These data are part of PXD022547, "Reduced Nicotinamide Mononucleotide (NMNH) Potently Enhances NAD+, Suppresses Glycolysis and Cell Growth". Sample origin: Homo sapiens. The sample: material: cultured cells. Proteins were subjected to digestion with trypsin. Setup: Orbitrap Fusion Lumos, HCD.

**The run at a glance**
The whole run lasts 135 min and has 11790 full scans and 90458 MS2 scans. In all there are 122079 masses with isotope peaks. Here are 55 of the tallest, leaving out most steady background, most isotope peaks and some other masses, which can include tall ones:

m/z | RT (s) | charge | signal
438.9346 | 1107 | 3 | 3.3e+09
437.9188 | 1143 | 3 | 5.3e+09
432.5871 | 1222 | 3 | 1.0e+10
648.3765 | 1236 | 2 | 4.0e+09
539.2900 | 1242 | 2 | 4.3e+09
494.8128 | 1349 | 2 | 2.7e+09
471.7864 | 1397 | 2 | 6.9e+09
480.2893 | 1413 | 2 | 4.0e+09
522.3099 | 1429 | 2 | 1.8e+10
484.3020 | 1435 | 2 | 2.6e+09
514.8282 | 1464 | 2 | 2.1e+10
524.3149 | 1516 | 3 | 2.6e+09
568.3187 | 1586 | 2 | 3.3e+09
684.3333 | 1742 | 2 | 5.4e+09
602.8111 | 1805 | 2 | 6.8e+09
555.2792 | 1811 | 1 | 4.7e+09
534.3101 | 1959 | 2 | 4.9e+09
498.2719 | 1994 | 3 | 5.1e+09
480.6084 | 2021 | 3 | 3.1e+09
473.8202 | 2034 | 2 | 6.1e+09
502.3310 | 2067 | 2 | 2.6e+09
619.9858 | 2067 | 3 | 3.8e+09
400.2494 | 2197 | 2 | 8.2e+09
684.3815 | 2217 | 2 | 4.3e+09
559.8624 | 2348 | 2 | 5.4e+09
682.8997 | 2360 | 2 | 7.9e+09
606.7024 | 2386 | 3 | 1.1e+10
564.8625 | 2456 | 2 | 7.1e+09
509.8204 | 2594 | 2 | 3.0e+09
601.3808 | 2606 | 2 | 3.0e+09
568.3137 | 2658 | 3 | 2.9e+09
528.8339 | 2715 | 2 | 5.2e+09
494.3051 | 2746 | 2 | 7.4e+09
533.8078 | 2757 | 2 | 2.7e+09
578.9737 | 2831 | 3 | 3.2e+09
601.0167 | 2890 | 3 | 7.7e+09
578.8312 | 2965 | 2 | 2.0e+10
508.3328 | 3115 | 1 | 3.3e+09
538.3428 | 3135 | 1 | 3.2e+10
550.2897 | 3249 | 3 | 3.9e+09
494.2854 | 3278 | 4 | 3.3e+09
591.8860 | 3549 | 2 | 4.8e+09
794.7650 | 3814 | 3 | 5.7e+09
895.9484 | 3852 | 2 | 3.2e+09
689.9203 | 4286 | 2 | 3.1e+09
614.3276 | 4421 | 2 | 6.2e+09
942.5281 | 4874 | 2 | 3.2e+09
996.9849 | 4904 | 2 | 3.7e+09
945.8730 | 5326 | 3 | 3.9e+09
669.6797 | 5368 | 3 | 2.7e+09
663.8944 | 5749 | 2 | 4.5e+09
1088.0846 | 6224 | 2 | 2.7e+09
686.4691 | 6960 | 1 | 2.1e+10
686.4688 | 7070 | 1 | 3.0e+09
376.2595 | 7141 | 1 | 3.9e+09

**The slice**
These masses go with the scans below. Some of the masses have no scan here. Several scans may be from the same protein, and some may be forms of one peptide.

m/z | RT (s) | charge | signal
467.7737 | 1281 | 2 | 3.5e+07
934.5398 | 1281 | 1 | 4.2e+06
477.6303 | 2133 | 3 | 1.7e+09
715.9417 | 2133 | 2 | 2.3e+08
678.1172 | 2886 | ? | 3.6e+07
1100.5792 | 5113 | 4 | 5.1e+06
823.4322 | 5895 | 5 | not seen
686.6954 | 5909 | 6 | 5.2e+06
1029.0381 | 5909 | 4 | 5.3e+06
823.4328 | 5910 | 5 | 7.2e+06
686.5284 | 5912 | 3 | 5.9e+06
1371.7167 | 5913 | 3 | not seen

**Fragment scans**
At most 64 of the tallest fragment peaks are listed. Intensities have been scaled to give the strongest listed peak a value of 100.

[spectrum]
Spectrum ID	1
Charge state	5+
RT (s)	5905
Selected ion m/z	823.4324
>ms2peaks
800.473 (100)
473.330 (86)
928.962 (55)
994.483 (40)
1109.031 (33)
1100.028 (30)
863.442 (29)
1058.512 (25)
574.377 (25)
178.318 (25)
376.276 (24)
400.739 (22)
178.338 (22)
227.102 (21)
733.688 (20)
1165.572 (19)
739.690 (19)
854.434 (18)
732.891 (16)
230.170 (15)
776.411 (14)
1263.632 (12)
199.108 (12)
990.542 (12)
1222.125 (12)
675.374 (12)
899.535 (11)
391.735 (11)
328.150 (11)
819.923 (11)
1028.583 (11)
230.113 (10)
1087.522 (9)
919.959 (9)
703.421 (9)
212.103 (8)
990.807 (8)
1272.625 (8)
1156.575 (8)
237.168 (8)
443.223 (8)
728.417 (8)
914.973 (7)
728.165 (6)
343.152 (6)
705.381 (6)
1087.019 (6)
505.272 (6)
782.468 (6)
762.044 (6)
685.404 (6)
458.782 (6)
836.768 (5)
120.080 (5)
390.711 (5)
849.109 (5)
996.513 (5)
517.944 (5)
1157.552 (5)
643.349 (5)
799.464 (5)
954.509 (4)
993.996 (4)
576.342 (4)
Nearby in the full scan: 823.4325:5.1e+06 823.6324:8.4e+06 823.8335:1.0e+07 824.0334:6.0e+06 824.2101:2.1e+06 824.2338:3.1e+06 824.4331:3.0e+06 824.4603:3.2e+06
ID: [TMT6plex]-FQAEASEK[TMT6plex]DSSSMMQTLLTVTQNVEVPETPK[TMT6plex] (confidence 99%)
From: Melanoma-associated antigen D2 (MAGED2, Q9UNF1)
Marked peaks: 120.080 (immonium F) | 199.108 (int TP) | 212.103 (int QT-H2O) | 227.102 (int PE) | 230.113 (int QT) | 230.170 (tag ion) | 237.168 (y2(2+)) | 328.150 (int PET) | 376.276 (y1) | 391.735 (y5-H2O(2+)) | 400.739 (y5(2+)) | 443.223 (int VTQN) | 473.330 (y2) | 574.377 (y3) | 576.342 (b3) | 675.374 (b8(2+)) | 685.404 (y4-H2O) | 703.421 (y4) | 705.381 (b4) | 732.891 (b9(2+)) | 776.411 (b5) | 782.468 (y5-H2O) | 800.473 (y5) | 819.923 (b11(2+)) | 854.434 (b12-H2O(2+)) | 863.442 (b6) | 899.535 (y6) | 919.959 (b13-H2O(2+)) | 928.962 (b13(2+)) | 994.483 (b14(2+)) | 1028.583 (y7) | 1058.512 (b15(2+)) | 1100.028 (b16-H2O(2+)) | 1109.031 (b16(2+)) | 1156.575 (b17-H2O(2+)) | 1165.572 (b17(2+)) | 1222.125 (b18(2+)) | 1263.632 (b19-H2O(2+)) | 1272.625 (b19(2+))

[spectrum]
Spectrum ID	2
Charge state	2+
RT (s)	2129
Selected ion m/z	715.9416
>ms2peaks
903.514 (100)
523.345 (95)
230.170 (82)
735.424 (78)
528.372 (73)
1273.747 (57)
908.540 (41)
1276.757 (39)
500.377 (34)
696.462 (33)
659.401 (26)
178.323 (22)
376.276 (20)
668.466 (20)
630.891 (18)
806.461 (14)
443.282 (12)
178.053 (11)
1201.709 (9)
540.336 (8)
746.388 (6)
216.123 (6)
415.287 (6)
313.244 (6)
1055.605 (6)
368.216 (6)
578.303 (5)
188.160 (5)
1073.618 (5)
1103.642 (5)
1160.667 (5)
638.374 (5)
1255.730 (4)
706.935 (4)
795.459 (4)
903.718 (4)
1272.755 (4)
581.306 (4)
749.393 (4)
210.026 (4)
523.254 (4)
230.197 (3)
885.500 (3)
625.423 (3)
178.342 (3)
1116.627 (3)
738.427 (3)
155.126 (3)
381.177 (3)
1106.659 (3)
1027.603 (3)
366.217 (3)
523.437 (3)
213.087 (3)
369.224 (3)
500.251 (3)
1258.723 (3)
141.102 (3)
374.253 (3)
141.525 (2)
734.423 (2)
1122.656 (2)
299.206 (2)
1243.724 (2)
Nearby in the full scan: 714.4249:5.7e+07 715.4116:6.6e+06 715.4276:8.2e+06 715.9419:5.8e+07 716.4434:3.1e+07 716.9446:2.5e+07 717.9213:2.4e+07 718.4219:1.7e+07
ID: IGK[TMT6plex]PAPDFK[TMT6plex] (confidence 99%)
From: Peroxiredoxin-2 (PRDX2, P32119)
Marked peaks: 213.087 (int PD) | 230.170 (tag ion) | 368.216 (y4(2+)) | 376.276 (y1) | 381.177 (int PAPD) | 415.287 (int GK[TMT6plex]) | 500.377 (a3) | 523.345 (y2) | 528.372 (b3) | 625.423 (b4) | 630.891 (y7(2+)) | 638.374 (y3) | 659.401 (y8(2+)) | 668.466 (a5) | 696.462 (b5) | 706.935 (precursor-H2O(2+)) | 735.424 (y4) | 806.461 (y5) | 885.500 (y6-H2O) | 903.514 (y6) | 908.540 (b7) | 1055.605 (b8)

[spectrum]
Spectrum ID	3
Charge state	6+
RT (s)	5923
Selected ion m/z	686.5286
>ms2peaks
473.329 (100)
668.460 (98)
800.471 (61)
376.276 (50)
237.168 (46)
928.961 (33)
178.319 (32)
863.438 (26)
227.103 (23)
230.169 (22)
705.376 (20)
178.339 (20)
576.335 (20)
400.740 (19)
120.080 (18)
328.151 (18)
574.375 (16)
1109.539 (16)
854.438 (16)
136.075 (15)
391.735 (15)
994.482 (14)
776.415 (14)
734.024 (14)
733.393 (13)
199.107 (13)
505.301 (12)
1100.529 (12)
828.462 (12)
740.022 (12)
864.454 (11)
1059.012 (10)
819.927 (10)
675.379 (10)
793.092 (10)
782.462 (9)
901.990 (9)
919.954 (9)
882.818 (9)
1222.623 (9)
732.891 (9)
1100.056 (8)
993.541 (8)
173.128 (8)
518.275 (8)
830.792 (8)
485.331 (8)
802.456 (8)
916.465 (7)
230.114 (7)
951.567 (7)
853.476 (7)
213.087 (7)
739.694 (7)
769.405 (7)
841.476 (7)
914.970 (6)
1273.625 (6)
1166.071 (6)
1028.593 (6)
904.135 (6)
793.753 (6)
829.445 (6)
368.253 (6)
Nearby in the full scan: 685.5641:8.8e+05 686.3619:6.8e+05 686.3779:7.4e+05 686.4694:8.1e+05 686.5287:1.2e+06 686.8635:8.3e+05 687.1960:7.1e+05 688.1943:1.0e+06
ID: [TMT6plex]-FQAEASEK[TMT6plex]DSSSMMQTLLTVTQNVEVPETPK[TMT6plex] via the M+1 peak (confidence 95%)
From: Melanoma-associated antigen D2 (MAGED2, Q9UNF1)
Marked peaks: 120.080 (immonium F) | 199.107 (int TP) | 227.103 (int PE) | 230.114 (int QT) | 230.169 (tag ion) | 237.168 (y2(2+)) | 328.151 (int PET) | 376.276 (y1) | 391.735 (y5-H2O(2+)) | 400.740 (y5(2+)) | 473.329 (y2) | 505.301 (b2) | 574.375 (y3) | 576.335 (b3) | 675.379 (b8(2+)) | 705.376 (b4) | 732.891 (b9(2+)) | 733.393 (b9(2+) isotope) | 776.415 (b5) | 782.462 (y5-H2O) | 800.471 (y5) | 819.927 (b11(2+)) | 854.438 (b12-H2O(2+)) | 863.438 (b6) | 919.954 (b13-H2O(2+)) | 928.961 (b13(2+)) | 994.482 (b14(2+)) | 1028.593 (y7) | 1100.529 (b16-NH3(2+))

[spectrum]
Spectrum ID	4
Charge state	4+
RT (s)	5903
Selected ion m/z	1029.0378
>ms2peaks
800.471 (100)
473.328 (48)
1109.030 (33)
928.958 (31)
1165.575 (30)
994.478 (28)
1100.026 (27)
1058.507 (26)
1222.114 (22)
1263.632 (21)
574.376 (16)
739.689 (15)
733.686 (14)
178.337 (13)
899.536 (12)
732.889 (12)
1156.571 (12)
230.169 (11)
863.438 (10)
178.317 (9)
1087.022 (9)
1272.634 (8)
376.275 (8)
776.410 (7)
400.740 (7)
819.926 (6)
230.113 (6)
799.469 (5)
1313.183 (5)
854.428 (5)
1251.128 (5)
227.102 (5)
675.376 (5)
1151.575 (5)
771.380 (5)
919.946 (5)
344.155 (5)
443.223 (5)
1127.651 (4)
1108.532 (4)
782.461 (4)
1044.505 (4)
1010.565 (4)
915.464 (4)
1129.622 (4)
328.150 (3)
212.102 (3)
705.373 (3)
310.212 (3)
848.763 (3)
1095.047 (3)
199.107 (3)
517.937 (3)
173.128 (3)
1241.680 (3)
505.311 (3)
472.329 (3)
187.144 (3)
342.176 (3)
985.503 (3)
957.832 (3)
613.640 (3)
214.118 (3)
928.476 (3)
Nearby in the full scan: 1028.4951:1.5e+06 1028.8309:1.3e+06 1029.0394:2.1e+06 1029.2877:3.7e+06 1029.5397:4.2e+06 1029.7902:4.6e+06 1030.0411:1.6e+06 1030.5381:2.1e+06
The same neutral mass as scan 1, in a different charge state and at about the same time. Recurring here: scan 1's b18(2+), b19(2+), y1, y2, y3, y5, y5(2+) and y6.
ID: [TMT6plex]-FQAEASEK[TMT6plex]DSSSMMQTLLTVTQNVEVPETPK[TMT6plex] (confidence 99%)
From: Melanoma-associated antigen D2 (MAGED2, Q9UNF1)
Marked peaks: 199.107 (int TP) | 212.102 (int QT-H2O) | 214.118 (int NV) | 227.102 (int PE) | 230.113 (int QT) | 230.169 (tag ion) | 328.150 (int PET) | 342.176 (int QNV) | 344.155 (int TQN) | 376.275 (y1) | 400.740 (y5(2+)) | 443.223 (int VTQN) | 473.328 (y2) | 574.376 (y3) | 675.376 (b8(2+)) | 705.373 (b4) | 732.889 (b9(2+)) | 776.410 (b5) | 782.461 (y5-H2O) | 800.471 (y5) | 819.926 (b11(2+)) | 854.428 (b12-H2O(2+)) | 863.438 (b6) | 899.536 (y6) | 919.946 (b13-H2O(2+)) | 928.958 (b13(2+)) | 994.478 (b14(2+)) | 1010.565 (y7-H2O) | 1058.507 (b15(2+)) | 1100.026 (b16-H2O(2+)) | 1109.030 (b16(2+)) | 1127.651 (y8) | 1156.571 (b17-H2O(2+)) | 1165.575 (b17(2+)) | 1222.114 (b18(2+)) | 1263.632 (b19-H2O(2+)) | 1272.634 (b19(2+))

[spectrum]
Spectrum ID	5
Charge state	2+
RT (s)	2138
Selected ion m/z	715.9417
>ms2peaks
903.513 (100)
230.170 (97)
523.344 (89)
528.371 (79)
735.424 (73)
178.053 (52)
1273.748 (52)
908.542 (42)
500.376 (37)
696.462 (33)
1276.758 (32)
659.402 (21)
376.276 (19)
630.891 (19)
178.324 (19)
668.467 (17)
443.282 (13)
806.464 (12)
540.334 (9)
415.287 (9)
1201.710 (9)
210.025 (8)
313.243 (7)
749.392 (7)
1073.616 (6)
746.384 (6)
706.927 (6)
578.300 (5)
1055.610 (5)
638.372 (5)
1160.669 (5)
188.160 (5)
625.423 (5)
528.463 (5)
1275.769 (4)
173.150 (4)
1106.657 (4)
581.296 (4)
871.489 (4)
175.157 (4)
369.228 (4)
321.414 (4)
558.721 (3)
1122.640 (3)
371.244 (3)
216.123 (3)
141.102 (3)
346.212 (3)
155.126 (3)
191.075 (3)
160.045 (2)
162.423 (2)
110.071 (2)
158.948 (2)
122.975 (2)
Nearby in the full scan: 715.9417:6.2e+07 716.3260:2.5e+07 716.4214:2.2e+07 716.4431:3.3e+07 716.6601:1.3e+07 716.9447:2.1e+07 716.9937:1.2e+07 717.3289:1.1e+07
Same precursor as scan 2 and at about the same time. The peaks in common include scan 2's y1, y2, y3, y4, y5, y6, y7(2+) and y8(2+).
ID: IGK[TMT6plex]PAPDFK[TMT6plex] (confidence 99%)
From: Peroxiredoxin-2 (PRDX2, P32119)
Marked peaks: 230.170 (tag ion) | 376.276 (y1) | 415.287 (int GK[TMT6plex]) | 500.376 (a3) | 523.344 (y2) | 528.371 (b3) | 625.423 (b4) | 630.891 (y7(2+)) | 638.372 (y3) | 659.402 (y8(2+)) | 668.467 (a5) | 696.462 (b5) | 735.424 (y4) | 806.464 (y5) | 903.513 (y6) | 908.542 (b7) | 1055.610 (b8)

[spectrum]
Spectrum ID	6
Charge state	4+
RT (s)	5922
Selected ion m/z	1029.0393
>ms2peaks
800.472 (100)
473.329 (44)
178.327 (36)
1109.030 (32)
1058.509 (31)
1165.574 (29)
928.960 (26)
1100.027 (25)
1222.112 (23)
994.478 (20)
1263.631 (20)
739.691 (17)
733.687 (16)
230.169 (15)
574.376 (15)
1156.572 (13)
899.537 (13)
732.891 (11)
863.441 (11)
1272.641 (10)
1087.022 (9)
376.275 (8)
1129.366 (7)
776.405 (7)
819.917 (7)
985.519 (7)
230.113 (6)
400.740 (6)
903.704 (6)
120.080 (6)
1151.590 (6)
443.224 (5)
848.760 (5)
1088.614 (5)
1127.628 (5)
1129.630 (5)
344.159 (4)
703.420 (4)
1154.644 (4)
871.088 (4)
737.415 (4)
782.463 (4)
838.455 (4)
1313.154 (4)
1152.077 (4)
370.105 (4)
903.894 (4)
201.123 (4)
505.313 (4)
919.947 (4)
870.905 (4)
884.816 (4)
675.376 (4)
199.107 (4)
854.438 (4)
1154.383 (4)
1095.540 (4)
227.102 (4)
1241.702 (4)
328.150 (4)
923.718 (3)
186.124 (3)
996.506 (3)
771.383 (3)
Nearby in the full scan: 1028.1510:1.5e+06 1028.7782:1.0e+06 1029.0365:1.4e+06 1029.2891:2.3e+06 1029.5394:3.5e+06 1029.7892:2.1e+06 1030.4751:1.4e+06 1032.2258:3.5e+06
Same neutral mass as scan 1, in a different charge state and at about the same time. The peaks in common include that scan's b19(2+), y1, y2, y3, y4, y5, y5(2+) and y6.
ID: [TMT6plex]-FQAEASEK[TMT6plex]DSSSMMQTLLTVTQNVEVPETPK[TMT6plex] (confidence 99%)
From: Melanoma-associated antigen D2 (MAGED2, Q9UNF1)
Marked peaks: 120.080 (immonium F) | 199.107 (int TP) | 201.123 (int TV) | 227.102 (int PE) | 230.113 (int QT) | 230.169 (tag ion) | 328.150 (int PET) | 344.159 (int TQN) | 376.275 (y1) | 400.740 (y5(2+)) | 443.224 (int VTQN) | 473.329 (y2) | 574.376 (y3) | 675.376 (b8(2+)) | 703.420 (y4) | 732.891 (b9(2+)) | 776.405 (b5) | 782.463 (y5-H2O) | 800.472 (y5) | 819.917 (b11(2+)) | 854.438 (b12-H2O(2+)) | 863.441 (b6) | 899.537 (y6) | 919.947 (b13-H2O(2+)) | 928.960 (b13(2+)) | 994.478 (b14(2+)) | 1058.509 (b15(2+)) | 1100.027 (b16-H2O(2+)) | 1109.030 (b16(2+)) | 1156.572 (b17-H2O(2+)) | 1165.574 (b17(2+)) | 1222.112 (b18(2+)) | 1241.702 (y9) | 1263.631 (b19-H2O(2+)) | 1272.641 (b19(2+))

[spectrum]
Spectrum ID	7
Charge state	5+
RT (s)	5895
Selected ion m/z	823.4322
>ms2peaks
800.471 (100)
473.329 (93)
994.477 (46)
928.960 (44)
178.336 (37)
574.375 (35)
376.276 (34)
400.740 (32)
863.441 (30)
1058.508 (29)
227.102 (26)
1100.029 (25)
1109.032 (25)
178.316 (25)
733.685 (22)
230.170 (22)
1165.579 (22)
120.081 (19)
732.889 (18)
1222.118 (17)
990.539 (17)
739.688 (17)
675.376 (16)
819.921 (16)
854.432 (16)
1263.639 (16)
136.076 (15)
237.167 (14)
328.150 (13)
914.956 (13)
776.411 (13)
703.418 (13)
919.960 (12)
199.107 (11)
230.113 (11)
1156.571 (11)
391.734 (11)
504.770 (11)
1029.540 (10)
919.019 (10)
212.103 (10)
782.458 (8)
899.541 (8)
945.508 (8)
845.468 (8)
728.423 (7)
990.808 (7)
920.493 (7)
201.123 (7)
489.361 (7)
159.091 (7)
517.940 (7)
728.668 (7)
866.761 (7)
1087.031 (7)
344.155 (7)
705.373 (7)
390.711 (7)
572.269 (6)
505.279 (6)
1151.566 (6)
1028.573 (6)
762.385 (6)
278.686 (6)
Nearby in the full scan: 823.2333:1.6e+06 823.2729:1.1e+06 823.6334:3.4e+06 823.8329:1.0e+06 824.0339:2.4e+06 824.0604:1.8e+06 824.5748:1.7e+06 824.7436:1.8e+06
Same precursor as scan 1 and at about the same time. Shared peaks include that scan's y2, y2(2+), y3, y4, y5, y5(2+), y6 and y7.
ID: [TMT6plex]-FQAEASEK[TMT6plex]DSSSMMQTLLTVTQNVEVPETPK[TMT6plex] (confidence 99%)
From: Melanoma-associated antigen D2 (MAGED2, Q9UNF1)
Marked peaks: 120.081 (immonium F) | 199.107 (int TP) | 201.123 (int TV) | 212.103 (int QT-H2O) | 227.102 (int PE) | 230.113 (int QT) | 230.170 (tag ion) | 237.167 (y2(2+)) | 278.686 (y3-H2O(2+)) | 328.150 (int PET) | 344.155 (int TQN) | 376.276 (y1) | 391.734 (y5-H2O(2+)) | 400.740 (y5(2+)) | 473.329 (y2) | 574.375 (y3) | 675.376 (b8(2+)) | 703.418 (y4) | 705.373 (b4) | 732.889 (b9(2+)) | 776.411 (b5) | 782.458 (y5-H2O) | 800.471 (y5) | 819.921 (b11(2+)) | 854.432 (b12-H2O(2+)) | 863.441 (b6) | 899.541 (y6) | 919.960 (b13-H2O(2+)) | 928.960 (b13(2+)) | 994.477 (b14(2+)) | 1028.573 (y7) | 1058.508 (b15(2+)) | 1100.029 (b16-H2O(2+)) | 1109.032 (b16(2+)) | 1156.571 (b17-H2O(2+)) | 1165.579 (b17(2+)) | 1222.118 (b18(2+)) | 1263.639 (b19-H2O(2+))

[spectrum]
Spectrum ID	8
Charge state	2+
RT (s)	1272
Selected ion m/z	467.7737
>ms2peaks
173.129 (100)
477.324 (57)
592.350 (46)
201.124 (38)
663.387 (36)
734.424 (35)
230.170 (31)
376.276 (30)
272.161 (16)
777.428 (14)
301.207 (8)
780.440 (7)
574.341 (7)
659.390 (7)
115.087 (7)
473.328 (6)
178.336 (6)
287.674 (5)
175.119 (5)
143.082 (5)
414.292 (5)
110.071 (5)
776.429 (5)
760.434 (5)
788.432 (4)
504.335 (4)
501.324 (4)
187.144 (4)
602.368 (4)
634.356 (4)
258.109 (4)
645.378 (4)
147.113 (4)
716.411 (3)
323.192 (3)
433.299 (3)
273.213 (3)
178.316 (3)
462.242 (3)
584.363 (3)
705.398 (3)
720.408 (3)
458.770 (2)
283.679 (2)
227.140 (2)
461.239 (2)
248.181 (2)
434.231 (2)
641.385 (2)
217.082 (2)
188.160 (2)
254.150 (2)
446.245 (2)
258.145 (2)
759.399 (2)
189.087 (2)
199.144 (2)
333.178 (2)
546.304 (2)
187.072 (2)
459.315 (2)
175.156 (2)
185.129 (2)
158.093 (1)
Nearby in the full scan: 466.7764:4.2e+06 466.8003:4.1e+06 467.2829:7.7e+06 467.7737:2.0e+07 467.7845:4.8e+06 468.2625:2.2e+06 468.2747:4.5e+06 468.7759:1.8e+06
ID: SLAADTK[TMT6plex] (confidence 98%)
From: Melanoma-associated antigen D2 (MAGED2, Q9UNF1)
Marked peaks: 115.087 (int AA-CO) | 143.082 (int AA) | 173.129 (a2) | 185.129 (int LA) | 187.072 (int AD) | 189.087 (int DT-CO) | 201.124 (b2) | 217.082 (int DT) | 230.170 (tag ion) | 254.150 (b3-H2O) | 258.109 (int AAD) | 272.161 (b3) | 323.192 (y4-H2O(2+)) | 376.276 (y1) | 458.770 (precursor-H2O(2+)) | 459.315 (y2-H2O) | 477.324 (y2) | 574.341 (y3-H2O) | 592.350 (y3) | 645.378 (y4-H2O) | 663.387 (y4) | 716.411 (y5-H2O) | 734.424 (y5)

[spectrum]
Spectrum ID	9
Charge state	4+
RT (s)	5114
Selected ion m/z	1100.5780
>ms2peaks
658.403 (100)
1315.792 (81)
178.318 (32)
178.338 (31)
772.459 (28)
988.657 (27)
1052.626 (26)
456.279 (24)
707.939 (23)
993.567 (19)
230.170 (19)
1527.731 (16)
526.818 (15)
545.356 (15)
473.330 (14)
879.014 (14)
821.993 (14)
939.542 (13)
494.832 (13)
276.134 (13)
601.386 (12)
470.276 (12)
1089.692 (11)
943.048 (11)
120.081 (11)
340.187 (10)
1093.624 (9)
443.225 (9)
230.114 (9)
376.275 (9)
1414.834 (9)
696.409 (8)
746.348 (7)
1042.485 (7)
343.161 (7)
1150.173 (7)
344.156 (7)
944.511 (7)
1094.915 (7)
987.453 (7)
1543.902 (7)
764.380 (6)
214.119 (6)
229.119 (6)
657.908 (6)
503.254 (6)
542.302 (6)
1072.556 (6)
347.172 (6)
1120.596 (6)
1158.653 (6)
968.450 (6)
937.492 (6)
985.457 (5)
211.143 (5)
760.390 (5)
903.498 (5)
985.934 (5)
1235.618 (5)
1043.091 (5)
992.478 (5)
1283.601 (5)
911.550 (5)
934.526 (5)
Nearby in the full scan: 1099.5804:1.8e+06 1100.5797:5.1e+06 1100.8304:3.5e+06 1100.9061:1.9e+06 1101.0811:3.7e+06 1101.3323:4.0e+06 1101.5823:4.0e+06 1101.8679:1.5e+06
ID: FQAEASEK[TMT6plex]DSSSMMQTLLTVTQNVEVPETPK[TMT6plex]ASK[TMT6plex] (confidence 99%)
From: Melanoma-associated antigen D2 (MAGED2, Q9UNF1)
Marked peaks: 120.081 (immonium F) | 214.119 (int NV) | 229.119 (int VE) | 230.114 (int QT) | 230.170 (tag ion) | 276.134 (b2) | 343.161 (int NVE) | 344.156 (int TQN) | 347.172 (b3) | 376.275 (y1) | 443.225 (int VTQN) | 456.279 (int QTLL) | 494.832 (y5(2+)) | 545.356 (y6(2+)) | 658.403 (y8(2+)) | 707.939 (y9(2+)) | 772.459 (y10(2+)) | 821.993 (y11(2+)) | 879.014 (y12(2+)) | 934.526 (y13-NH3(2+)) | 943.048 (y13(2+)) | 985.457 (b16-H2O(2+)) | 985.934 (b16-NH3(2+)) | 988.657 (y5) | 993.567 (y14(2+)) | 1042.485 (b17-NH3(2+)) | 1043.091 (y15(2+)) | 1089.692 (y6) | 1093.624 (y16(2+)) | 1120.596 (b8) | 1150.173 (y17(2+)) | 1235.618 (b9) | 1315.792 (y8) | 1543.902 (y10)

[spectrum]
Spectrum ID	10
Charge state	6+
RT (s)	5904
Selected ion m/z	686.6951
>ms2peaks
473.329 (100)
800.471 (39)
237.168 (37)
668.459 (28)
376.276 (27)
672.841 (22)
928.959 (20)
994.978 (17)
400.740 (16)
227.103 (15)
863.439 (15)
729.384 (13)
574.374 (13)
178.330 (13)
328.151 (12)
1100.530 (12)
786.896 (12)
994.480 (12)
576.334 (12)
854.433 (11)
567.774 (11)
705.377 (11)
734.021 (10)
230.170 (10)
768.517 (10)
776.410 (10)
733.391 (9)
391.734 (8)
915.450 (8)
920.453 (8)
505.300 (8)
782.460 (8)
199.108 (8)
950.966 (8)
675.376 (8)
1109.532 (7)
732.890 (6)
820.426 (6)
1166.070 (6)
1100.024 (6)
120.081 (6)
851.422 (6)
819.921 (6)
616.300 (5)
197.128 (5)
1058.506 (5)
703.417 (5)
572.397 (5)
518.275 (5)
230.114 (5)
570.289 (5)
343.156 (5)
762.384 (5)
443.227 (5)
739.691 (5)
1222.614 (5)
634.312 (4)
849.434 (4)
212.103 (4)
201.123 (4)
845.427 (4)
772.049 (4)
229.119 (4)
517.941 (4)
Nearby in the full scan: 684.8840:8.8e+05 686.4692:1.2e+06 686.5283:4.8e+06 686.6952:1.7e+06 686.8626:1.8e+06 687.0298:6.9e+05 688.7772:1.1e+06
ID: [TMT6plex]-FQAEASEK[TMT6plex]DSSSMMQTLLTVTQNVEVPETPK[TMT6plex] via the M+2 peak (confidence 95%)
From: Melanoma-associated antigen D2 (MAGED2, Q9UNF1)
Marked peaks: 120.081 (immonium F) | 197.128 (int VP) | 199.108 (int TP) | 201.123 (int TV) | 212.103 (int QT-H2O) | 227.103 (int PE) | 229.119 (int VE) | 230.114 (int QT) | 230.170 (tag ion) | 237.168 (y2(2+)) | 328.151 (int PET) | 376.276 (y1) | 391.734 (y5-H2O(2+)) | 400.740 (y5(2+)) | 443.227 (int VTQN) | 473.329 (y2) | 505.300 (b2) | 574.374 (y3) | 576.334 (b3) | 675.376 (b8(2+)) | 703.417 (y4) | 705.377 (b4) | 732.890 (b9(2+)) | 733.391 (b9(2+) isotope) | 776.410 (b5) | 782.460 (y5-H2O) | 800.471 (y5) | 819.921 (b11(2+)) | 820.426 (b11(2+) isotope) | 845.427 (b6-H2O) | 854.433 (b12-H2O(2+)) | 863.439 (b6) | 920.453 (b13-NH3(2+)) | 928.959 (b13(2+)) | 994.480 (b14(2+)) | 994.978 (b14(2+) isotope) | 1058.506 (b15(2+)) | 1100.024 (b16-H2O(2+)) | 1100.530 (b16-H2O(2+) isotope)

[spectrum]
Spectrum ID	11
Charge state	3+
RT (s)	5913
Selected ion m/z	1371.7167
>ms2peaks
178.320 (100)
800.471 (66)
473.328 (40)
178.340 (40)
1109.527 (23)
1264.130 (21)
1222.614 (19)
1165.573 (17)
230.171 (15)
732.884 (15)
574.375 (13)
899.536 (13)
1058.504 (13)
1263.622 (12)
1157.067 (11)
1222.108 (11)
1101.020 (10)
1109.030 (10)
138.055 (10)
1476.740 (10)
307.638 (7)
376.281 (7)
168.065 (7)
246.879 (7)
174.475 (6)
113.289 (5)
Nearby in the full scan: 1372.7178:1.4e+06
Same neutral mass as scan 6, at another charge and at about the same time. Shared peaks include scan 6's b15(2+), b16(2+), b17(2+), b18(2+), y2, y3, y5 and y6.
ID: [TMT6plex]-FQAEASEK[TMT6plex]DSSSMMQTLLTVTQNVEVPETPK[TMT6plex] (confidence 90%)
From: Melanoma-associated antigen D2 (MAGED2, Q9UNF1)
Marked peaks: 230.171 (tag ion) | 473.328 (y2) | 574.375 (y3) | 732.884 (b9(2+)) | 800.471 (y5) | 899.536 (y6) | 1058.504 (b15(2+)) | 1109.030 (b16(2+)) | 1109.527 (b16(2+) isotope) | 1157.067 (b17-NH3(2+)) | 1165.573 (b17(2+)) | 1222.108 (b18(2+)) | 1222.614 (b18(2+) isotope) | 1263.622 (b19-H2O(2+)) | 1264.130 (b19-NH3(2+))

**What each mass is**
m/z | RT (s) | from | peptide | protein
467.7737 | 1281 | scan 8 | SLAADTK[TMT6plex] | MAGED2
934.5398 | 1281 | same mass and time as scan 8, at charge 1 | SLAADTK[TMT6plex] | MAGED2
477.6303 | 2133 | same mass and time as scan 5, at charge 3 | IGK[TMT6plex]PAPDFK[TMT6plex] | PRDX2
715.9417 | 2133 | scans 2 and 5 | IGK[TMT6plex]PAPDFK[TMT6plex] | PRDX2
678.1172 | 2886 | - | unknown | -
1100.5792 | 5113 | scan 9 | FQAEASEK[TMT6plex]DSSSMMQTLLTVTQNVEVPETPK[TMT6plex]ASK[TMT6plex] | MAGED2
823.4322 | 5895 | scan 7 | [TMT6plex]-FQAEASEK[TMT6plex]DSSSMMQTLLTVTQNVEVPETPK[TMT6plex] | MAGED2
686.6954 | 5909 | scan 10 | [TMT6plex]-FQAEASEK[TMT6plex]DSSSMMQTLLTVTQNVEVPETPK[TMT6plex] via the M+2 peak | MAGED2
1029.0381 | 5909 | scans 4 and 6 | [TMT6plex]-FQAEASEK[TMT6plex]DSSSMMQTLLTVTQNVEVPETPK[TMT6plex] | MAGED2
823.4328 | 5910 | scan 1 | [TMT6plex]-FQAEASEK[TMT6plex]DSSSMMQTLLTVTQNVEVPETPK[TMT6plex] | MAGED2
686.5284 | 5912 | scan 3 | [TMT6plex]-FQAEASEK[TMT6plex]DSSSMMQTLLTVTQNVEVPETPK[TMT6plex] via the M+1 peak | MAGED2
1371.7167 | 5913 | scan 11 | [TMT6plex]-FQAEASEK[TMT6plex]DSSSMMQTLLTVTQNVEVPETPK[TMT6plex] | MAGED2

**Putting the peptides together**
- Scans 1, 3, 4, 6, 7, 8, 9, 10 and 11: 3 peptides of Melanoma-associated antigen D2 (MAGED2, Q9UNF1). These scans cover residues 14-47 and 101-107 of its 606 residues.